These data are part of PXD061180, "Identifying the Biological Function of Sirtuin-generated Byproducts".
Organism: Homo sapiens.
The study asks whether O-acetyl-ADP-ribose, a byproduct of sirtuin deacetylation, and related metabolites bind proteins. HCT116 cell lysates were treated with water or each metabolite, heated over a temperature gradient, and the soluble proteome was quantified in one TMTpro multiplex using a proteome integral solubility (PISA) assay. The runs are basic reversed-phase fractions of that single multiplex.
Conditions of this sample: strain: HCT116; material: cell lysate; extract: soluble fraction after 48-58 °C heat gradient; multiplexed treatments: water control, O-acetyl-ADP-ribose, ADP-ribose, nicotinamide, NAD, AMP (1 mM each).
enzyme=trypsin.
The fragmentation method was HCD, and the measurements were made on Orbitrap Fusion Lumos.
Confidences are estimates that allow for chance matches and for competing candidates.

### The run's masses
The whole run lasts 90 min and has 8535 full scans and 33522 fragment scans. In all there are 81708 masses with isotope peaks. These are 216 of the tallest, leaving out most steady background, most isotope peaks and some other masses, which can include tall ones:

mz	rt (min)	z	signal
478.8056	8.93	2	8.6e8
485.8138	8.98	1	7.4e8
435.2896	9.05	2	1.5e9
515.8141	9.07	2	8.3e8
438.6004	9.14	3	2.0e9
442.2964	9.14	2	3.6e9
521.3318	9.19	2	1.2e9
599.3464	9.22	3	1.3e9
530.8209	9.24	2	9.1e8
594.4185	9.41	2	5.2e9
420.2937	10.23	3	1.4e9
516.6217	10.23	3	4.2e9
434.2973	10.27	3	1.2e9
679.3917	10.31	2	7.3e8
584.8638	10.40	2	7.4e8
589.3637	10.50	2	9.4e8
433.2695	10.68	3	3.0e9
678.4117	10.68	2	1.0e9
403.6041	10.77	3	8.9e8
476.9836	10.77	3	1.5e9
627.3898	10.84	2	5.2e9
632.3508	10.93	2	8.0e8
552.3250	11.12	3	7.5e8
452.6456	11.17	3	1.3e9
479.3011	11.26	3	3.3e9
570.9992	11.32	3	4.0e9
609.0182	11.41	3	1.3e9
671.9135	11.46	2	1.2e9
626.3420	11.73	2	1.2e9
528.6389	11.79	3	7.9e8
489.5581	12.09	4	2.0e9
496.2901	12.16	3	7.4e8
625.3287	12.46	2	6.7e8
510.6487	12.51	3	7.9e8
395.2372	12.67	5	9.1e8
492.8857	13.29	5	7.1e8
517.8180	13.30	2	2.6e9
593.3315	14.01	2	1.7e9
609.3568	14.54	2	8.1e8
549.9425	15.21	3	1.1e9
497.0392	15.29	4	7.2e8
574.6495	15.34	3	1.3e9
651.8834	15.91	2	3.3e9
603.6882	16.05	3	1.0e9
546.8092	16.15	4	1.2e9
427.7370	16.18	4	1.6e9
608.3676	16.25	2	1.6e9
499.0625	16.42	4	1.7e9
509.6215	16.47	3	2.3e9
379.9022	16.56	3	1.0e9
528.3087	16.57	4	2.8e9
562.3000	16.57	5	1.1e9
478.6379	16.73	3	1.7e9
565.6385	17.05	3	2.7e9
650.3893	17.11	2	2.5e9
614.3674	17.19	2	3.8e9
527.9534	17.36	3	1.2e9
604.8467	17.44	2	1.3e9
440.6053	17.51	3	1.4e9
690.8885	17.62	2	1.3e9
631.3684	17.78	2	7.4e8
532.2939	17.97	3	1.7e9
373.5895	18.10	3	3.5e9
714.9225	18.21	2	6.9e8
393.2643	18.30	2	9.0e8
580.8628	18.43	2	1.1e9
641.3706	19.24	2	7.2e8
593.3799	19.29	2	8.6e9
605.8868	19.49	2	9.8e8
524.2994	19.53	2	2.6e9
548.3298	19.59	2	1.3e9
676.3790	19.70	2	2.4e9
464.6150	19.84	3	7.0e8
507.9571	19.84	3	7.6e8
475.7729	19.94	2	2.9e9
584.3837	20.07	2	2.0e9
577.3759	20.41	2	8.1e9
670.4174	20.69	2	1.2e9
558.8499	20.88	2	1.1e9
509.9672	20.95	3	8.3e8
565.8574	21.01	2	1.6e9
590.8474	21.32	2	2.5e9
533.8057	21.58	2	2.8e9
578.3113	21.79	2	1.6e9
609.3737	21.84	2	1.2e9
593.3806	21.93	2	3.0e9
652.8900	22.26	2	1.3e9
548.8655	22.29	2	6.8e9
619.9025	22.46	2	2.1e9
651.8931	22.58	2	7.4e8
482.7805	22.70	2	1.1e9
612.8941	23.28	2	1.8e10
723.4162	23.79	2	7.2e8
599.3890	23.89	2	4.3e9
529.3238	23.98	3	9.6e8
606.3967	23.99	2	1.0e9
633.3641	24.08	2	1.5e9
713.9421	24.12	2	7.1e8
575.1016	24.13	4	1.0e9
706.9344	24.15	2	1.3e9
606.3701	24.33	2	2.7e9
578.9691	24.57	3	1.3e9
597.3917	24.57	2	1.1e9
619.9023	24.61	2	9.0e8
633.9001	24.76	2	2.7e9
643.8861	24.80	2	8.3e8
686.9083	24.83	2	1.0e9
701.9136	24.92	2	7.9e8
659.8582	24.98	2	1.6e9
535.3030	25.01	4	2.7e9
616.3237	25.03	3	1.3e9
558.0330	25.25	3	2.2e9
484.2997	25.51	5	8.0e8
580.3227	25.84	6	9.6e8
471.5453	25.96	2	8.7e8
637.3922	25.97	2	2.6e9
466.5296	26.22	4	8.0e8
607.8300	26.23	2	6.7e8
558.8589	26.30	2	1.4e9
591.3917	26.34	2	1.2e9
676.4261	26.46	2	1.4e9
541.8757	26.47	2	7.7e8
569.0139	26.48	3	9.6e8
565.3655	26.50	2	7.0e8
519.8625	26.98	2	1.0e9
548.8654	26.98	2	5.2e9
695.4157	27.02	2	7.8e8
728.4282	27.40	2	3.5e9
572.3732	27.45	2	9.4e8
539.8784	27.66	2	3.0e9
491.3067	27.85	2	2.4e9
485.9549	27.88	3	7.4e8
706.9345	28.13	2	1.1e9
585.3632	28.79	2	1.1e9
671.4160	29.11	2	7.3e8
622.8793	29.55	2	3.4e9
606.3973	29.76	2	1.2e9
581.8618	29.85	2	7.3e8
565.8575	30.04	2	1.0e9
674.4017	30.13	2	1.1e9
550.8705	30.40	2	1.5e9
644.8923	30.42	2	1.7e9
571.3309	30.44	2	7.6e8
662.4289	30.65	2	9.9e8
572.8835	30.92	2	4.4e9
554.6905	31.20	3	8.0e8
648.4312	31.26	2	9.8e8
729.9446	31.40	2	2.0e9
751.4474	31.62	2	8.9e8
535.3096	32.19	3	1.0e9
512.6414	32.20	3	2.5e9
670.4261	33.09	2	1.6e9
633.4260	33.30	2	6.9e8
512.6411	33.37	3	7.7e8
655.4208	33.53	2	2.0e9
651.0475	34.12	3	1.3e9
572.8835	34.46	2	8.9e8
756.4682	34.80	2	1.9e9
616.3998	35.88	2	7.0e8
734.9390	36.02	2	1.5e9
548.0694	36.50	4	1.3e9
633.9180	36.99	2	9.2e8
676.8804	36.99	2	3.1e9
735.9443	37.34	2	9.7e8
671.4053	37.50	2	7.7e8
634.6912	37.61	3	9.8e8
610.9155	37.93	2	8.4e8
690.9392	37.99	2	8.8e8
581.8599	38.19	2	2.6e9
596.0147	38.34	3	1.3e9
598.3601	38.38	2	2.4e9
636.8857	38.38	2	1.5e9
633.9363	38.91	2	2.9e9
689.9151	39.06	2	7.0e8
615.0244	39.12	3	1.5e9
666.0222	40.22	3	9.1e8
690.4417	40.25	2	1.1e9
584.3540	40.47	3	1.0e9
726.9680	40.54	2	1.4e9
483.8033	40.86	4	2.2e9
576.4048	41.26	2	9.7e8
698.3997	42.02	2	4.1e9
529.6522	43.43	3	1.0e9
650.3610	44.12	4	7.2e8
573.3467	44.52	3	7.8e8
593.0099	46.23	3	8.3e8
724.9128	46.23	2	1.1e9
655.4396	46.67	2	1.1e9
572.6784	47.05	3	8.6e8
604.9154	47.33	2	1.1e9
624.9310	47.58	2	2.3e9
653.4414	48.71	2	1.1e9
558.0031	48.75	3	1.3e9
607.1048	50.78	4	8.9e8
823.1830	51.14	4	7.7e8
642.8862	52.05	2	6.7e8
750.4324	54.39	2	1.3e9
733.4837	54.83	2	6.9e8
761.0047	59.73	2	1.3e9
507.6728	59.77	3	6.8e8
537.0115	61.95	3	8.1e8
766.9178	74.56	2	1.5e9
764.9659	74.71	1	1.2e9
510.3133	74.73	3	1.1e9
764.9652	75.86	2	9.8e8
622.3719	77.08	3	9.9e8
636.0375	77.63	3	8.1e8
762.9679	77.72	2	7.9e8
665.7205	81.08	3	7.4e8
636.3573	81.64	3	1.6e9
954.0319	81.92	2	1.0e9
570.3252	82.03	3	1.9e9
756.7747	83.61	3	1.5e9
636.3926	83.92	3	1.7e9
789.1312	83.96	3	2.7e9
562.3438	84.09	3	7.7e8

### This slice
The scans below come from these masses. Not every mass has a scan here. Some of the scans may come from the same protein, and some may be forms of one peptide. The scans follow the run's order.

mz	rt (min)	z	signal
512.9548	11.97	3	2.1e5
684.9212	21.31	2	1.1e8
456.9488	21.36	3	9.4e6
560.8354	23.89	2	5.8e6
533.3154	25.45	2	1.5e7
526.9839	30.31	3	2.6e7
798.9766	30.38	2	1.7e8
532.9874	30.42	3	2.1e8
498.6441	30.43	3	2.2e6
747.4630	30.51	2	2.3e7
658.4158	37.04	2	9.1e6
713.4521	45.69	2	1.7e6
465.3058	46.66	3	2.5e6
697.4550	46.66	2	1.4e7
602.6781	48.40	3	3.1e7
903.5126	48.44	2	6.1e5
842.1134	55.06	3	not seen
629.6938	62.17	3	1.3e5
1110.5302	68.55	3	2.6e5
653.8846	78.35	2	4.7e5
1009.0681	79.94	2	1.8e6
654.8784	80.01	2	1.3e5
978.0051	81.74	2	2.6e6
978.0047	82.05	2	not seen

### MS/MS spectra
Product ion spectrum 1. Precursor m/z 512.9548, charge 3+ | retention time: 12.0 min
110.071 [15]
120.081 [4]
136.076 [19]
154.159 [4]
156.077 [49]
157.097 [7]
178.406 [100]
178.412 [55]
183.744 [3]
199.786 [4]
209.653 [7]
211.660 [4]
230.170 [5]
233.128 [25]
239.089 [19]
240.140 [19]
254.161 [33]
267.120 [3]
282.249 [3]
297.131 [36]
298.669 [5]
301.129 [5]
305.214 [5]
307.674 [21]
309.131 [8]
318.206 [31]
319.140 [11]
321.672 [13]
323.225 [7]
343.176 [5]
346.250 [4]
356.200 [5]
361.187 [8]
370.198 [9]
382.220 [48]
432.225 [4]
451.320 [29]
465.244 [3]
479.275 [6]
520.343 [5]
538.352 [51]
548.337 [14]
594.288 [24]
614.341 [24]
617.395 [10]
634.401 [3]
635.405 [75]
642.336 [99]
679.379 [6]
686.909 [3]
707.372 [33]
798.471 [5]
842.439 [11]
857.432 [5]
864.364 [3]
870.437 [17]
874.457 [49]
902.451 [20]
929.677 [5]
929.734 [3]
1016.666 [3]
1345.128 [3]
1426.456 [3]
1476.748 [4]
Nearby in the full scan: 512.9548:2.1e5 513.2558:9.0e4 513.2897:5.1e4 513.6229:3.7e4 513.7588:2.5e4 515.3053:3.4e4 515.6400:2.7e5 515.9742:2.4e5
Labelled peaks: 451.320 y1; 538.352 y2; 635.405 y3; 318.206 y3++; 798.471 y4; 254.161 b2; 382.220 b3; 479.275 b4; 240.140 b4++; 642.336 b5; 321.672 b5++; 370.198 b6++; 902.451 b7; 520.343 y2-H2O; 617.395 y3-H2O; 614.341 a5; 874.457 a7; 136.076 immonium Y; 305.214 cleaved tag
Leading candidate: RPQPYPYPSK[TMTpro]
Match probability: 0.99
Lower-ranked matches: nothing close
From: Thioredoxin-related transmembrane protein 1 (TMX1, Q9H3N1)

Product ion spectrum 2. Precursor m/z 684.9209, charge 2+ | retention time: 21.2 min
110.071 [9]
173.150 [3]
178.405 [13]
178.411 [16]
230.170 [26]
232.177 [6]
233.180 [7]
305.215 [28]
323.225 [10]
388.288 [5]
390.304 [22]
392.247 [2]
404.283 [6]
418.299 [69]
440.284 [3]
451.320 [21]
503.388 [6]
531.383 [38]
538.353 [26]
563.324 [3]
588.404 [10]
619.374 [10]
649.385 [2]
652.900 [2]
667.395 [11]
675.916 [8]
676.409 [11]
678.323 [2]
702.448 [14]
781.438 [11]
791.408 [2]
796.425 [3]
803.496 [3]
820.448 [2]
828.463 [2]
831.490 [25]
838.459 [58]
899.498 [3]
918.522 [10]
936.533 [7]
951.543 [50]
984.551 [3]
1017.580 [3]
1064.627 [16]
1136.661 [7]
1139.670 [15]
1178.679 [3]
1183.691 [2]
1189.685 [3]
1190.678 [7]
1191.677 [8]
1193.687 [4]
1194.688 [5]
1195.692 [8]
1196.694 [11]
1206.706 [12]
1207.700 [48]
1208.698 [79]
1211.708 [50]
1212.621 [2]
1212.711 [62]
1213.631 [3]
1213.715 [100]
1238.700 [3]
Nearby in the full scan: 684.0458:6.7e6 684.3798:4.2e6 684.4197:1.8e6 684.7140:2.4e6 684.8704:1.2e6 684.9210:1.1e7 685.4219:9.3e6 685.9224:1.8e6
Labelled peaks: 451.320 y1; 538.353 y2; 667.395 y3; 781.438 y4; 838.459 y5; 951.543 y6; 418.299 b1; 531.383 b2; 588.404 b3; 702.448 b4; 831.490 b5; 918.522 b6; 649.385 y3-H2O; 820.448 y5-H2O; 390.304 a1; 503.388 a2; 803.496 a5; 675.916 p-H2O++; 676.409 p-NH3++; 305.215 cleaved tag
Leading candidate: [TMTpro]-LIGNESK[TMTpro]
Match probability: 0.99
Lower-ranked matches: nothing close
From: Stalled ribosome sensor GCN1 (GCN1, Q92616)

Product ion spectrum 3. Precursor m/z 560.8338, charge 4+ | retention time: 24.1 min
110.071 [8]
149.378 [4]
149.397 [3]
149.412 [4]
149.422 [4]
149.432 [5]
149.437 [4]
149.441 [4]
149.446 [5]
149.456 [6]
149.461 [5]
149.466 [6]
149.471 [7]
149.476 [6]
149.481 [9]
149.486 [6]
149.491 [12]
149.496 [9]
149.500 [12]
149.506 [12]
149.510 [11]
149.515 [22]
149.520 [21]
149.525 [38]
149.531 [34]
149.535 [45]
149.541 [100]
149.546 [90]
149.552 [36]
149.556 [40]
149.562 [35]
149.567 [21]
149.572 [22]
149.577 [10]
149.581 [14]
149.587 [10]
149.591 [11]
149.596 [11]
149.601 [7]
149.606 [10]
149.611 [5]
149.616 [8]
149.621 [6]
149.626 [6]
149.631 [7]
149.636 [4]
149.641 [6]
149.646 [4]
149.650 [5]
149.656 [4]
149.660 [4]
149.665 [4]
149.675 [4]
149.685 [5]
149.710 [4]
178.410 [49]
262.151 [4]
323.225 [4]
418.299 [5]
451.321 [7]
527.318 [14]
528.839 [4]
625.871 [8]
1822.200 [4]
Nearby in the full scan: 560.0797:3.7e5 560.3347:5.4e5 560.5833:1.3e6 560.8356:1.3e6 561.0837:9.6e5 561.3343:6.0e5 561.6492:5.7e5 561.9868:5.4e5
Labelled peaks: nothing assigned
Leading candidate: none found

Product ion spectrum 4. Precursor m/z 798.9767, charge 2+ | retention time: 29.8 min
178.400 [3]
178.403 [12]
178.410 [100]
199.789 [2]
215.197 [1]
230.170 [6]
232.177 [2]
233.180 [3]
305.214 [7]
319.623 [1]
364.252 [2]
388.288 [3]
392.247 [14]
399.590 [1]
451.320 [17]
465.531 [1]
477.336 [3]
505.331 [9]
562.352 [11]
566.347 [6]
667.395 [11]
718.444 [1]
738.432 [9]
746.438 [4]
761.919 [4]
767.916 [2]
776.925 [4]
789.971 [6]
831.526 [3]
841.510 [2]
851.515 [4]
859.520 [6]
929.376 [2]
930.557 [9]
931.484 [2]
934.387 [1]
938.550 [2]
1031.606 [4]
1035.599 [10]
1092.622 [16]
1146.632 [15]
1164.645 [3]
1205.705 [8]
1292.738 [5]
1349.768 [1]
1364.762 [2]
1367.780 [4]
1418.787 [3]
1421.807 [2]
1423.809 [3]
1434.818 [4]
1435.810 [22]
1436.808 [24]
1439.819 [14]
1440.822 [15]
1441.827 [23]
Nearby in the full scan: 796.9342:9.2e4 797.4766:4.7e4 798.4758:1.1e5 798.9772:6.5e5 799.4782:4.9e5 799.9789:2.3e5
Labelled peaks: 451.320 y1; 566.347 y2; 667.395 y3; 738.432 y4; 851.515 y5; 938.550 y6; 1035.599 y7; 1092.622 y8; 1205.705 y9; 392.247 b1; 505.331 b2; 562.352 b3; 746.438 b5; 859.520 b6; 930.557 b7; 1031.606 b8; 1146.632 b9; 841.510 b6-H2O; 364.252 a1; 477.336 a2; 718.444 a5; 831.526 a6; 789.971 p-H2O++; 305.214 cleaved tag
Leading candidate: [TMTpro]-SLGPSLATDK[TMTpro]
Match probability: 0.99
Lower-ranked matches: nothing close
From: Thioredoxin-related transmembrane protein 1 (TMX1, Q9H3N1)

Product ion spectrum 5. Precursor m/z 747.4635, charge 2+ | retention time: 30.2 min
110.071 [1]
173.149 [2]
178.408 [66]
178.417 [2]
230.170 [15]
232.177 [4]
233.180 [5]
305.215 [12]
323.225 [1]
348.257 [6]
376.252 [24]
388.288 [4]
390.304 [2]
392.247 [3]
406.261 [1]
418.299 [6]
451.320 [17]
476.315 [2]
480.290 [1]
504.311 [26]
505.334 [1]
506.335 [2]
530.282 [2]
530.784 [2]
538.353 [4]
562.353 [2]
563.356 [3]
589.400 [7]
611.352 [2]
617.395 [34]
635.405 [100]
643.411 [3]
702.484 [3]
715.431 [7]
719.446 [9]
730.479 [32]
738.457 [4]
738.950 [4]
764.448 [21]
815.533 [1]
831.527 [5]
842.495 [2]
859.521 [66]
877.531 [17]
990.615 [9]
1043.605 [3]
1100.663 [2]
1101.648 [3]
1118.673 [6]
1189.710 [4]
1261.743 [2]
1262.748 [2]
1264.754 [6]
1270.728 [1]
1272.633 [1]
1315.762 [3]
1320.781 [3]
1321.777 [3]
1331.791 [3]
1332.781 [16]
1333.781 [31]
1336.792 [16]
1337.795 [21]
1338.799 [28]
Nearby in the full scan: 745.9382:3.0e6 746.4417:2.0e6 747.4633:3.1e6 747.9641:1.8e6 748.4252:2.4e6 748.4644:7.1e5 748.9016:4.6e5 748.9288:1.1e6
Labelled peaks: 451.320 y1; 538.353 y2; 635.405 y3; 764.448 y4; 877.531 y5; 990.615 y6; 1118.673 y7; 376.252 b1; 504.311 b2; 617.395 b3; 730.479 b4; 859.521 b5; 1043.605 b7; 1100.663 y7-H2O; 1101.648 y7-NH3; 842.495 b5-NH3; 348.257 a1; 476.315 a2; 589.400 a3; 702.484 a4; 831.527 a5; 738.457 p-H2O++; 738.950 p-NH3++; 305.215 cleaved tag
Leading candidate: [TMTpro]-AQLLEPSK[TMTpro]
Match probability: 0.99
Lower-ranked matches: nothing close
From: Developmentally-regulated GTP-binding protein 2 (DRG2, P55039)

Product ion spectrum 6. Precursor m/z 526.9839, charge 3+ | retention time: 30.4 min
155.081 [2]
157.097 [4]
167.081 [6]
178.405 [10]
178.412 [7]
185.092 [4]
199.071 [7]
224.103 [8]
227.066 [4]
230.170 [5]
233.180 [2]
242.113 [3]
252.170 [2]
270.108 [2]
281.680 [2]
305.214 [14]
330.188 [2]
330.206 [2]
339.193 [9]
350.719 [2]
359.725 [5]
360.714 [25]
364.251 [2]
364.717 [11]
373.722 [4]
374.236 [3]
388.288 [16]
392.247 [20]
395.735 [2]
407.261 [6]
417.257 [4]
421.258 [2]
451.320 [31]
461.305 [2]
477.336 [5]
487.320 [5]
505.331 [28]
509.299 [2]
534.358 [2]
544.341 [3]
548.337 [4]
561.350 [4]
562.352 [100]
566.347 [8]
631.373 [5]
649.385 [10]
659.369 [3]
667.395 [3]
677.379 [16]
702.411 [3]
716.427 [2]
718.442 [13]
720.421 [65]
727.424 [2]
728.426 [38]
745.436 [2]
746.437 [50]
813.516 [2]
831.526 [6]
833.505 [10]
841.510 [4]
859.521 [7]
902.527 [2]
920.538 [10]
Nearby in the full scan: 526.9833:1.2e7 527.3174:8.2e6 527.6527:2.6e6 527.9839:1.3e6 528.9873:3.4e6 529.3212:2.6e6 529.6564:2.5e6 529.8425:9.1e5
Relative to scan 4, the neutral mass is about 18.01 Da lighter. Recurring here: that scan's b1, b2, b3, b5, b6, y1 and y2. Shifted by that mass: scan 4's y3 to 649.385, y4 to 720.421, y5 to 833.505, y6 to 920.538.
Labelled peaks: 451.320 y1; 566.347 y2; 649.385 y3; 720.421 y4; 360.714 y4++; 833.505 y5; 417.257 y5++; 920.538 y6; 509.299 y7++; 392.247 b1; 505.331 b2; 562.352 b3; 746.437 b5; 859.521 b6; 548.337 y2-H2O; 631.373 y3-H2O; 702.411 y4-H2O; 902.527 y6-H2O; 487.320 b2-H2O; 544.341 b3-H2O; 728.426 b5-H2O; 841.510 b6-H2O; 364.251 a1; 477.336 a2; 534.358 a3; 718.442 a5; 831.526 a6; 155.081 internal-GP; 157.097 internal-PS-CO; 167.081 internal-PS-H2O; 185.092 internal-PS; 199.071 internal-T[Dehydrated]D; 224.103 internal-GPS-H2O; 242.113 internal-GPS; 270.108 internal-AT[Dehydrated]D; 305.214 cleaved tag
Leading candidate: [TMTpro]-SLGPSLAT[Dehydrated]DK[TMTpro]
Match probability: 0.85
Lower-ranked matches: nothing close
From: Thioredoxin-related transmembrane protein 1 (TMX1, Q9H3N1)

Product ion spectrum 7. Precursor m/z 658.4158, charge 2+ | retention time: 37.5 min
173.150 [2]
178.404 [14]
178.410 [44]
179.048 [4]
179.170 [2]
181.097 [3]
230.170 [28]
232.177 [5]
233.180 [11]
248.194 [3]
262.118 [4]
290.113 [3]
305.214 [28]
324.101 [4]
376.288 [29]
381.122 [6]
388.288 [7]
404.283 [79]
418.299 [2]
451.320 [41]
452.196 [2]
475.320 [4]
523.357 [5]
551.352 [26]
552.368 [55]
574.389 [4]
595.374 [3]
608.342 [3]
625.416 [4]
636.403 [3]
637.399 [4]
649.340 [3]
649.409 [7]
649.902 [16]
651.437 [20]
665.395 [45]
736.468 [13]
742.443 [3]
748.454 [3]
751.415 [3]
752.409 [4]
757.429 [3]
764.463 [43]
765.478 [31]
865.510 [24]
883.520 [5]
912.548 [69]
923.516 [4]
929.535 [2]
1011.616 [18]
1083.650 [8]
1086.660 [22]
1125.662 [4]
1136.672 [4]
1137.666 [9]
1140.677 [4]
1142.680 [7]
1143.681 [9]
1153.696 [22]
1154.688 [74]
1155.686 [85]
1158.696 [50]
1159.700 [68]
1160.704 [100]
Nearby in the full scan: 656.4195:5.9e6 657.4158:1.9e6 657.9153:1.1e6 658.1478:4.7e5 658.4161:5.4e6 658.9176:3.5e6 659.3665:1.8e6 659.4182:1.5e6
Labelled peaks: 451.320 y1; 595.374 y3; 742.443 y4; 912.548 y6; 404.283 b1; 475.320 b2; 574.389 b3; 865.510 b6; 376.288 a1; 649.409 p-H2O++; 649.902 p-NH3++; 305.214 cleaved tag
Leading candidate: [TMTpro]-VAVFGSK[TMTpro]
Match probability: 0.90
Lower-ranked matches: nothing close
From: tRNA (34-2'-O)-methyltransferase regulator WDR6 (WDR6, Q9NNW5)

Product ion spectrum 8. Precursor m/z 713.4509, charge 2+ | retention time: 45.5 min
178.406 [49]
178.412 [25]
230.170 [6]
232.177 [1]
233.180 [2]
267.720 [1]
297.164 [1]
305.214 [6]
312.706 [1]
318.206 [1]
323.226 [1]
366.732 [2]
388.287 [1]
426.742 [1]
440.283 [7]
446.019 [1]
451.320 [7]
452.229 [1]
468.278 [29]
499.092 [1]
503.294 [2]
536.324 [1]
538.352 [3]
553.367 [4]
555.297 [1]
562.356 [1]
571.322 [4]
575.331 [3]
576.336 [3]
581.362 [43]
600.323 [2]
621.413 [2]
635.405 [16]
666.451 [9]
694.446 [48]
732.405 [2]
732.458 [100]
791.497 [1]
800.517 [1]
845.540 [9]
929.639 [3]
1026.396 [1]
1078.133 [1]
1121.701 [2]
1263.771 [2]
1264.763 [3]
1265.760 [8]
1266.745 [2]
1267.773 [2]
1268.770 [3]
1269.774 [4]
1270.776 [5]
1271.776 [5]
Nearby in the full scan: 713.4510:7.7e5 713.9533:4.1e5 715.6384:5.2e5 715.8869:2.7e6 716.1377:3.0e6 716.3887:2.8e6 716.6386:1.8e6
Labelled peaks: 451.320 y1; 538.352 y2; 635.405 y3; 732.458 y4; 366.732 y4++; 845.540 y5; 468.278 b1; 581.362 b2; 694.446 b3; 791.497 b4; 440.283 a1; 553.367 a2; 666.451 a3; 305.214 cleaved tag
Leading candidate: [TMTpro]-YLLPPSK[TMTpro]
Match probability: 0.90
Lower-ranked matches: nothing close
From: tRNA (34-2'-O)-methyltransferase regulator WDR6 (WDR6, Q9NNW5)

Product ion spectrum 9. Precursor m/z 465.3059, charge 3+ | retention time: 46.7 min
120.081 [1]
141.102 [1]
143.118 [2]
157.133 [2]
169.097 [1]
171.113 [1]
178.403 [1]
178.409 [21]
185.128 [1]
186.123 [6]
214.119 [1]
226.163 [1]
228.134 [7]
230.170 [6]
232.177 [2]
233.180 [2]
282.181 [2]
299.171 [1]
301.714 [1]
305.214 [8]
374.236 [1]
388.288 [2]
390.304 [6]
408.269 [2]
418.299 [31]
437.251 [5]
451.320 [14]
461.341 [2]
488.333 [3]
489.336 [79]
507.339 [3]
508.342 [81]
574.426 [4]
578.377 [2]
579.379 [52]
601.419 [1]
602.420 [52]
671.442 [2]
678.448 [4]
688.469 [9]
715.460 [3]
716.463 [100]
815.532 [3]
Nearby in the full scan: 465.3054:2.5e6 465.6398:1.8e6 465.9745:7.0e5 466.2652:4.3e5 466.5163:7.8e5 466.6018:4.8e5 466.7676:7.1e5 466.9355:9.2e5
Labelled peaks: 451.320 y1; 226.163 y1++; 508.342 y2; 579.379 y3; 678.448 y4; 418.299 b1; 489.336 b2; 602.420 b3; 716.463 b4; 815.532 b5; 390.304 a1; 461.341 a2; 574.426 a3; 688.469 a4; 143.118 internal-VA-CO; 157.133 internal-AL-CO; 171.113 internal-VA; 185.128 internal-AL; 186.123 internal-NV-CO; 214.119 internal-NV; 228.134 internal-LN; 299.171 internal-ALN; 305.214 cleaved tag
Leading candidate: [TMTpro]-IALNVAGK[TMTpro]
Match probability: 0.99
Lower-ranked matches: nothing close
From: TBC1 domain family member 23 (TBC1D23, Q9NUY8)

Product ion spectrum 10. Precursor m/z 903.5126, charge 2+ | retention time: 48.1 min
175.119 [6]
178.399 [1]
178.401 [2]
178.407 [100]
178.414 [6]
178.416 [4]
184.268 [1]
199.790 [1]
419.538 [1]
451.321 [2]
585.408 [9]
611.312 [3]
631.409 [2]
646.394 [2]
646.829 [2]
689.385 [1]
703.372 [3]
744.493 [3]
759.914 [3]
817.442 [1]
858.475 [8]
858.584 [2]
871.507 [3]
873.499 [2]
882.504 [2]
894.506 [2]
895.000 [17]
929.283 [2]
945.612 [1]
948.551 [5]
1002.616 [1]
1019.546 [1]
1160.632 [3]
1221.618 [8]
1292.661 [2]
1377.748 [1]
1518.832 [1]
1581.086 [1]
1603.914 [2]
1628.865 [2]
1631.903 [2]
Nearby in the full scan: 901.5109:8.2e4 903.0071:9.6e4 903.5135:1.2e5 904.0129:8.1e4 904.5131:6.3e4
Labelled peaks: 175.119 y1; 585.408 y5; 948.551 y8; 1160.632 y10; 646.394 b3; 858.475 b5; 1221.618 b8; 611.312 b8++; 1292.661 b9; 646.829 b9++; 703.372 b10++; 1518.832 b11; 759.914 b11++; 1631.903 b12; 1603.914 a12; 894.506 p-H2O++; 895.000 p-NH3++
Leading candidate: [TMTpro]-GQRPDFTDAIILR
Match probability: 0.99
Lower-ranked matches: nothing close
From: Developmentally-regulated GTP-binding protein 2 (DRG2, P55039)

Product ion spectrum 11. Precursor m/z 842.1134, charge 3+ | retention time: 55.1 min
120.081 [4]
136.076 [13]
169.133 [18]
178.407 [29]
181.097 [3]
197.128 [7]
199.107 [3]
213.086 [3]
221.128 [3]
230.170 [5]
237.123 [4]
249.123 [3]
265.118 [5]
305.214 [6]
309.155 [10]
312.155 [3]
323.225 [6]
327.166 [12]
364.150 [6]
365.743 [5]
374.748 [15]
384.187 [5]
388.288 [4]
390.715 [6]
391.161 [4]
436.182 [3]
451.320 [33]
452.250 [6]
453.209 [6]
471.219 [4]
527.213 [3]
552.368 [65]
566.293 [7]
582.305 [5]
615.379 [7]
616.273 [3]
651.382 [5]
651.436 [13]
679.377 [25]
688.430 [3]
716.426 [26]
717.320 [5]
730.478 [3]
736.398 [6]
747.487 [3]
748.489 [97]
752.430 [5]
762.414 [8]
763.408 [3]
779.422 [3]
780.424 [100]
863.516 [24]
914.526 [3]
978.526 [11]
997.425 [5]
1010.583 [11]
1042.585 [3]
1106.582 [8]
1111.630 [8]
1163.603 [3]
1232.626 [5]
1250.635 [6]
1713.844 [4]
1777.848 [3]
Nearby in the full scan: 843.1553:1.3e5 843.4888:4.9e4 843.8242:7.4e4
Labelled peaks: 451.320 y1; 552.368 y2; 651.436 y3; 748.489 y4; 374.748 y4++; 863.516 y5; 1010.583 y6; 1111.630 y7; 452.250 b1; 566.293 b2; 679.377 b3; 780.424 b4; 978.526 b6; 1106.582 b7; 1163.603 b8; 1250.635 b9; 730.478 y4-H2O; 365.743 y4-H2O++; 615.379 b3-CH4SO; 716.426 b4-CH4SO; 762.414 b4-H2O; 914.526 b6-CH4SO; 1042.585 b7-CH4SO; 1232.626 b9-H2O; 651.382 a3; 752.430 a4; 169.133 internal-PV-CO; 181.097 internal-TP-H2O; 197.128 internal-PV; 199.107 internal-TP; 213.086 internal-DP; 221.128 internal-TF-CO; 237.123 internal-YT-CO; 249.123 internal-TF; 265.118 internal-YT; 309.155 internal-PTQ-H2O; 312.155 internal-DPV; 327.166 internal-PTQ; 364.150 internal-TFD; 384.187 internal-PTQG; 436.182 internal-QGSY; 471.219 internal-PTQGS; 527.213 internal-YTFD; 120.081 immonium F; 136.076 immonium Y; 305.214 cleaved tag
Leading candidate: [TMTpro]-M[Oxidation]NLTPTQGSYTFDPVTK[TMTpro]
Match probability: 0.99
Lower-ranked matches: nothing close
From: AP-3 complex subunit mu-1 (AP3M1, Q9Y2T2)

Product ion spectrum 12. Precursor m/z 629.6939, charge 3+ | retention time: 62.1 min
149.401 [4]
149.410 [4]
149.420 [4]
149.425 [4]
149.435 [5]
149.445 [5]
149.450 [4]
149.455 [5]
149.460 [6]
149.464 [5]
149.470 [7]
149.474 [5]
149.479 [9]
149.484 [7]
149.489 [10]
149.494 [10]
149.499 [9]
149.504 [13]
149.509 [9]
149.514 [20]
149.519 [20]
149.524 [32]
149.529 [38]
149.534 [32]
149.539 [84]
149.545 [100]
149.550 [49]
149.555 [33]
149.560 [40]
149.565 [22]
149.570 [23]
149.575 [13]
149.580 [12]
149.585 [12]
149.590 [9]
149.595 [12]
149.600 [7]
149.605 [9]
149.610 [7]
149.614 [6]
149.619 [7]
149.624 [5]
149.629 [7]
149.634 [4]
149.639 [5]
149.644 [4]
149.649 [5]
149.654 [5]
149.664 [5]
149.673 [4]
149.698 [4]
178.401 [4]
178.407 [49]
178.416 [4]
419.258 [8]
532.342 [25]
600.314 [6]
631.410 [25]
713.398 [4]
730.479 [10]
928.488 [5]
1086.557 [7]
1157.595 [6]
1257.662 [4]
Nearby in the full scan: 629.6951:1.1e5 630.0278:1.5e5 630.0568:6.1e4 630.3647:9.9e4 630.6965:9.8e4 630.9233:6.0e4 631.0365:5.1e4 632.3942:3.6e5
Labelled peaks: 600.314 y4; 713.398 y5; 928.488 y7; 1086.557 y9; 1157.595 y10; 419.258 b1; 532.342 b2; 631.410 b3; 730.479 b4
Leading candidate: [TMTpro]-NLVVAGTSQLYVYR
Match probability: 0.90
Lower-ranked matches: nothing close
From: Cleavage and polyadenylation specificity factor subunit 1 (CPSF1, Q10570)

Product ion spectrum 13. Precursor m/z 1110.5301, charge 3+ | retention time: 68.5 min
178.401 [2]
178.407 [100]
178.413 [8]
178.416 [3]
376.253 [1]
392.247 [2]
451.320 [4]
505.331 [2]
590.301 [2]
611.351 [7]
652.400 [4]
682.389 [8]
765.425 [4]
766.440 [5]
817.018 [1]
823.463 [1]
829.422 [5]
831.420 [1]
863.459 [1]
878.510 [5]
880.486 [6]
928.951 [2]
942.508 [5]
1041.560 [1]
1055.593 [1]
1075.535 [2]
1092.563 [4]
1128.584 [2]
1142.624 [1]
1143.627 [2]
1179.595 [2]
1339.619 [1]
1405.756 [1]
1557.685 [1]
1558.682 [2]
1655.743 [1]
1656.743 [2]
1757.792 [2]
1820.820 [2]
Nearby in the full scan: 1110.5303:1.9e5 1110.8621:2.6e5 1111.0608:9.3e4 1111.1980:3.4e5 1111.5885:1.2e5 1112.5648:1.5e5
Labelled peaks: 451.320 y1; 611.351 y2; 682.389 y3; 829.422 y4; 942.508 y5; 1055.593 y6; 1142.624 y7; 392.247 b1; 505.331 b2; 652.400 b3; 766.440 b4; 823.463 b5; 880.486 b6; 1092.563 b8; 1179.595 b9; 1339.619 b10; 1655.743 b13; 765.425 y4-CH4SO; 878.510 y5-CH4SO; 863.459 b6-NH3; 1075.535 b8-NH3; 1656.743 b13 isotope
Leading candidate: [TMTpro]-SLFNGGPDSC[Carbamidomethyl]GC[Carbamidomethyl]VTSGGTESILM[Oxidation]AC[Carbamidomethyl]K[TMTpro]
Match probability: 0.99
Lower-ranked matches: nothing close
From: Sphingosine-1-phosphate lyase 1 (SGPL1, O95470)

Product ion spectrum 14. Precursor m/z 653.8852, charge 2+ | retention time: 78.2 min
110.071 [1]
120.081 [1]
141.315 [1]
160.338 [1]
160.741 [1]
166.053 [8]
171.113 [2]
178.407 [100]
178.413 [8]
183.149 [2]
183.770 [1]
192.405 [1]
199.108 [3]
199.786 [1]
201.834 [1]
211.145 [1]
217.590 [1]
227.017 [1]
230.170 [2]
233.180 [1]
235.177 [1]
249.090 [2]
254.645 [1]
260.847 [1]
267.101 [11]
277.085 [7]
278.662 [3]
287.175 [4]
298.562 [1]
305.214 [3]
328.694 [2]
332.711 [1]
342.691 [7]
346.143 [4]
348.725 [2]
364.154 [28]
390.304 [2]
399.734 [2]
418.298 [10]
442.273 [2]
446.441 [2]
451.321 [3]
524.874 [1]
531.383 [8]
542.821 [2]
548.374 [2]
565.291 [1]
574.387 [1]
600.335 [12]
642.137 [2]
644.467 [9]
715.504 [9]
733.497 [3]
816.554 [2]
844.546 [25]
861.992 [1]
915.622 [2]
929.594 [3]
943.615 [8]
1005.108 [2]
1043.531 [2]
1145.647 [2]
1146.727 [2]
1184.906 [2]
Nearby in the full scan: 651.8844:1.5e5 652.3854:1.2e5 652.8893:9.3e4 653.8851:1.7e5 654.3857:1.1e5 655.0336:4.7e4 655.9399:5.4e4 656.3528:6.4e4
Labelled peaks: 166.053 y1; 267.101 y2; 364.154 y3; 418.298 b1; 531.383 b2; 644.467 b3; 715.504 b4; 844.546 b5; 943.615 b6; 249.090 y2-H2O; 346.143 y3-H2O; 390.304 a1; 816.554 a5; 915.622 a6; 305.214 cleaved tag
Leading candidate: [TMTpro]-ILLAEVPTM[Oxidation]
Match probability: 0.99
Lower-ranked matches: nothing close
From: DNA-directed RNA polymerases I and III subunit RPAC1 (POLR1C, O15160)

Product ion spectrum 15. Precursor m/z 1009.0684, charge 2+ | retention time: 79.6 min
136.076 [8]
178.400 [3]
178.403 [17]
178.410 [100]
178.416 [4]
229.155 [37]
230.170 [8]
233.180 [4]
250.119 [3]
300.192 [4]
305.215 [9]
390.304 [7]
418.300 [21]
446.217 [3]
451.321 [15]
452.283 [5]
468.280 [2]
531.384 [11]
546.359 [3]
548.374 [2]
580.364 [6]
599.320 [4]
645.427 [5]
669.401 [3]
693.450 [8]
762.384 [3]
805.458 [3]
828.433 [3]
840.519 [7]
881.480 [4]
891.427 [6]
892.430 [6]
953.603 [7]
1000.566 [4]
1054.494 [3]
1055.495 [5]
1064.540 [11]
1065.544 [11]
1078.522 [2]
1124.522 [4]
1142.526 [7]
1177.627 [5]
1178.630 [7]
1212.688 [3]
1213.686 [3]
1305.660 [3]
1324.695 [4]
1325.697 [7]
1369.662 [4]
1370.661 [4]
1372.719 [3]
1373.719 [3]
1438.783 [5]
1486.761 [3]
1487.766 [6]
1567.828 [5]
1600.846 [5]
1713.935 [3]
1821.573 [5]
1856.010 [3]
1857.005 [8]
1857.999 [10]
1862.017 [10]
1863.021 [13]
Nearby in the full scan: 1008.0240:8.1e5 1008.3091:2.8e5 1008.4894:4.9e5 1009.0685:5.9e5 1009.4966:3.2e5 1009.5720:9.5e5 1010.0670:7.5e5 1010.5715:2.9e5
Labelled peaks: 451.321 y1; 580.364 y2; 693.450 y3; 840.519 y4; 953.603 y5; 1212.688 y8; 1372.719 y9; 1486.761 y10; 418.300 b1; 531.384 b2; 645.427 b3; 805.458 b4; 1064.540 b7; 1177.627 b8; 1324.695 b9; 390.304 a1; 1000.566 p-NH3++; 305.215 cleaved tag; 1065.544 b7 isotope; 1213.686 y8 isotope; 1373.719 y9 isotope; 1487.766 y10 isotope
Leading candidate: [TMTpro]-LINC[Carbamidomethyl]SGDIFLEK[TMTpro]
Match probability: 0.99
Lower-ranked matches: nothing close
From: AP-3 complex subunit mu-1 (AP3M1, Q9Y2T2)

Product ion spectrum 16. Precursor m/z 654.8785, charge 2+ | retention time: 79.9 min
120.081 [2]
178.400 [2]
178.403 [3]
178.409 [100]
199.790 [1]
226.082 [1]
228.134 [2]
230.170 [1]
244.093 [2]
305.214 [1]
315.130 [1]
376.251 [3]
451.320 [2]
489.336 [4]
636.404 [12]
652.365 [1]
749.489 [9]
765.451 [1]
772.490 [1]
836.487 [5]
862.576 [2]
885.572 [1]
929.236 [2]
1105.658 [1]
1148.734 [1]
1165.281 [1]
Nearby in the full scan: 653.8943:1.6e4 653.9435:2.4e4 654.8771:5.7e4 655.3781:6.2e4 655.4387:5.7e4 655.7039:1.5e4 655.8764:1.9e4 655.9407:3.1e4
Labelled peaks: 376.251 b1; 489.336 b2; 636.404 b3; 749.489 b4; 862.576 b5; 1105.658 b7; 315.130 y3-H2O; 120.081 immonium F; 305.214 cleaved tag
Leading candidate: [TMTpro]-AIFILNEAN
Match probability: 0.99
Lower-ranked matches: nothing close
From: Inter-alpha-trypsin inhibitor heavy chain H2 (ITIH2, P19823)

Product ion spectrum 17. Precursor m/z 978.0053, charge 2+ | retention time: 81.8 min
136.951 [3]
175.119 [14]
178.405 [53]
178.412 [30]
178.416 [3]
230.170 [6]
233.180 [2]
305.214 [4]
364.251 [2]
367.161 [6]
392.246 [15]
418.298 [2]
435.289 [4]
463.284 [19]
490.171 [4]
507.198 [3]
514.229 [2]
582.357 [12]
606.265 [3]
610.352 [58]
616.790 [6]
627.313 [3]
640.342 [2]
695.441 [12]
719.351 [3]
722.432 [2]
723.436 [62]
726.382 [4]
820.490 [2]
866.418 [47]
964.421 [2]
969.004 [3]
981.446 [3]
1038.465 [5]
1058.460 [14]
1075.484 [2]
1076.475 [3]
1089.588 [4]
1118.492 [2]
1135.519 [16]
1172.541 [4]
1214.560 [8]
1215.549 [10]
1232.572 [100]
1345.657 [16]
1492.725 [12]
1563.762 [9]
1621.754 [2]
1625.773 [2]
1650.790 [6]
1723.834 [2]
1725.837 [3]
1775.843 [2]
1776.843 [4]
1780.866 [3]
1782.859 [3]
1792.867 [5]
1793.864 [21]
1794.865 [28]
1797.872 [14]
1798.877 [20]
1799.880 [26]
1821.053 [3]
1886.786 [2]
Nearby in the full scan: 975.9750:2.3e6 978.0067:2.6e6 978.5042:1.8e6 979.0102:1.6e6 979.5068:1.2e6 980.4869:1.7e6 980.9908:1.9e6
Labelled peaks: 175.119 y1; 507.198 y4; 606.265 y5; 719.351 y6; 866.418 y7; 981.446 y8; 1038.465 y9; 1135.519 y10; 1232.572 y11; 616.790 y11++; 1345.657 y12; 1492.725 y13; 1563.762 y14; 392.246 b1; 463.284 b2; 610.352 b3; 723.436 b4; 820.490 b5; 1089.588 b8; 490.171 y4-NH3; 964.421 y8-NH3; 1118.492 y10-NH3; 1214.560 y11-H2O; 1215.549 y11-NH3; 364.251 a1; 435.289 a2; 582.357 a3; 695.441 a4; 969.004 p-H2O++; 367.161 internal-PPGD; 514.229 internal-PPGDF; 627.313 internal-PPGDFL; 305.214 cleaved tag
Leading candidate: [TMTpro]-SAFLPPGDFLVC[Carbamidomethyl]GDR
Match probability: 0.99
Lower-ranked matches: nothing close
From: tRNA (34-2'-O)-methyltransferase regulator WDR6 (WDR6, Q9NNW5)

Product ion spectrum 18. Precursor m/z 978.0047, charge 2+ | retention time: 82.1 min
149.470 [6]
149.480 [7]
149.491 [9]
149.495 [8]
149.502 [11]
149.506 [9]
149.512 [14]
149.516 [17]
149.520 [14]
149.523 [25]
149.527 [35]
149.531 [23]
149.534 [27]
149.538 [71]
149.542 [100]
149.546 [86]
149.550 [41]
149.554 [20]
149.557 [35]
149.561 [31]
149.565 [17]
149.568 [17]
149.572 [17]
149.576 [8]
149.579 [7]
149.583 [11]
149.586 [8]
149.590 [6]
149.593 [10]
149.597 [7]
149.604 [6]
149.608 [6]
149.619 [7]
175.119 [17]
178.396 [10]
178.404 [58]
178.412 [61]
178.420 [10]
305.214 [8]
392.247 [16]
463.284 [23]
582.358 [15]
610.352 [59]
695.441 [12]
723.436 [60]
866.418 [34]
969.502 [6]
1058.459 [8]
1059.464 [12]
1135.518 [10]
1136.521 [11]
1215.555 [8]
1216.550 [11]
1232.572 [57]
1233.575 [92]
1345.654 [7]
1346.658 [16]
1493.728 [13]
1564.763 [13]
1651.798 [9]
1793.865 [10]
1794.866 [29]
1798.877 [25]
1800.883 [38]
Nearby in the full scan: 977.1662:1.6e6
Same precursor as scan 17 and at about the same time. The peaks in common include that scan's b2, b3, b4, y1, y7, y10, y11 and y12.
Labelled peaks: 175.119 y1; 866.418 y7; 1135.518 y10; 1232.572 y11; 1345.654 y12; 392.247 b1; 463.284 b2; 610.352 b3; 723.436 b4; 1215.555 y11-NH3; 582.358 a3; 695.441 a4; 305.214 cleaved tag; 1136.521 y10 isotope; 1216.550 y11-NH3 isotope
Leading candidate: [TMTpro]-SAFLPPGDFLVC[Carbamidomethyl]GDR
Match probability: 0.99
Lower-ranked matches: nothing close
From: tRNA (34-2'-O)-methyltransferase regulator WDR6 (WDR6, Q9NNW5)

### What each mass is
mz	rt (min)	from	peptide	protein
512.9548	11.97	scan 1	RPQPYPYPSK[TMTpro]	TMX1
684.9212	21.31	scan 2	[TMTpro]-LIGNESK[TMTpro]	GCN1
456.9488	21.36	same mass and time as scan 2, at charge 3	[TMTpro]-LIGNESK[TMTpro]	GCN1
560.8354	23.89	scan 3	unassigned	-
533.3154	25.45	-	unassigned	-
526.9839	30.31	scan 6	[TMTpro]-SLGPSLAT[Dehydrated]DK[TMTpro]	TMX1
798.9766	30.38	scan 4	[TMTpro]-SLGPSLATDK[TMTpro]	TMX1
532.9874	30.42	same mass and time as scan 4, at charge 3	[TMTpro]-SLGPSLATDK[TMTpro]	TMX1
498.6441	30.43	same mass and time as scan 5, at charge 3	[TMTpro]-AQLLEPSK[TMTpro]	DRG2
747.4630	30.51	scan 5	[TMTpro]-AQLLEPSK[TMTpro]	DRG2
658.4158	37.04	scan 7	[TMTpro]-VAVFGSK[TMTpro]	WDR6
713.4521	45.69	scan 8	[TMTpro]-YLLPPSK[TMTpro]	WDR6
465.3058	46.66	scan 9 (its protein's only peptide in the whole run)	[TMTpro]-IALNVAGK[TMTpro]	TBC1D23 (rests on one peptide)
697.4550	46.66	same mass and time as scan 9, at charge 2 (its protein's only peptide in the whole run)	[TMTpro]-IALNVAGK[TMTpro]	TBC1D23 (rests on one peptide)
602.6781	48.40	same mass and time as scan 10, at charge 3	[TMTpro]-GQRPDFTDAIILR	DRG2
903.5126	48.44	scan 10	[TMTpro]-GQRPDFTDAIILR	DRG2
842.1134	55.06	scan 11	[TMTpro]-M[Oxidation]NLTPTQGSYTFDPVTK[TMTpro]	AP3M1
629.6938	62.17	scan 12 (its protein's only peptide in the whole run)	[TMTpro]-NLVVAGTSQLYVYR	CPSF1 (rests on one peptide)
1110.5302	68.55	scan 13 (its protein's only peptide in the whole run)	[TMTpro]-SLFNGGPDSC[Carbamidomethyl]GC[Carbamidomethyl]VTSGGTESILM[Oxidation]AC[Carbamidomethyl]K[TMTpro]	SGPL1 (rests on one peptide)
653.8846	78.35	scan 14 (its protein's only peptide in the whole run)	[TMTpro]-ILLAEVPTM[Oxidation]	POLR1C (rests on one peptide)
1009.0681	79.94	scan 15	[TMTpro]-LINC[Carbamidomethyl]SGDIFLEK[TMTpro]	AP3M1
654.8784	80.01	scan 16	[TMTpro]-AIFILNEAN	ITIH2
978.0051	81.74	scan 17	[TMTpro]-SAFLPPGDFLVC[Carbamidomethyl]GDR	WDR6
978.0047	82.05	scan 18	[TMTpro]-SAFLPPGDFLVC[Carbamidomethyl]GDR	WDR6

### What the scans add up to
- Scans 1, 4 and 6: 2 peptides of Thioredoxin-related transmembrane protein 1 (TMX1, Q9H3N1). These scans cover residues 213-222 and 270-279 of its 280 residues.
- Scans 5 and 10: 2 peptides of Developmentally-regulated GTP-binding protein 2 (DRG2, P55039). These scans cover residues 39-46 and 298-310 of its 364 residues.
- Scans 7, 8, 17 and 18: 3 peptides of tRNA (34-2'-O)-methyltransferase regulator WDR6 (WDR6, Q9NNW5). These scans cover residues 84-90, 484-490 and 497-511 of its 1121 residues.
- Scans 11 and 15: 2 peptides of AP-3 complex subunit mu-1 (AP3M1, Q9Y2T2). These scans cover residues 7-18 and 321-337 of its 418 residues.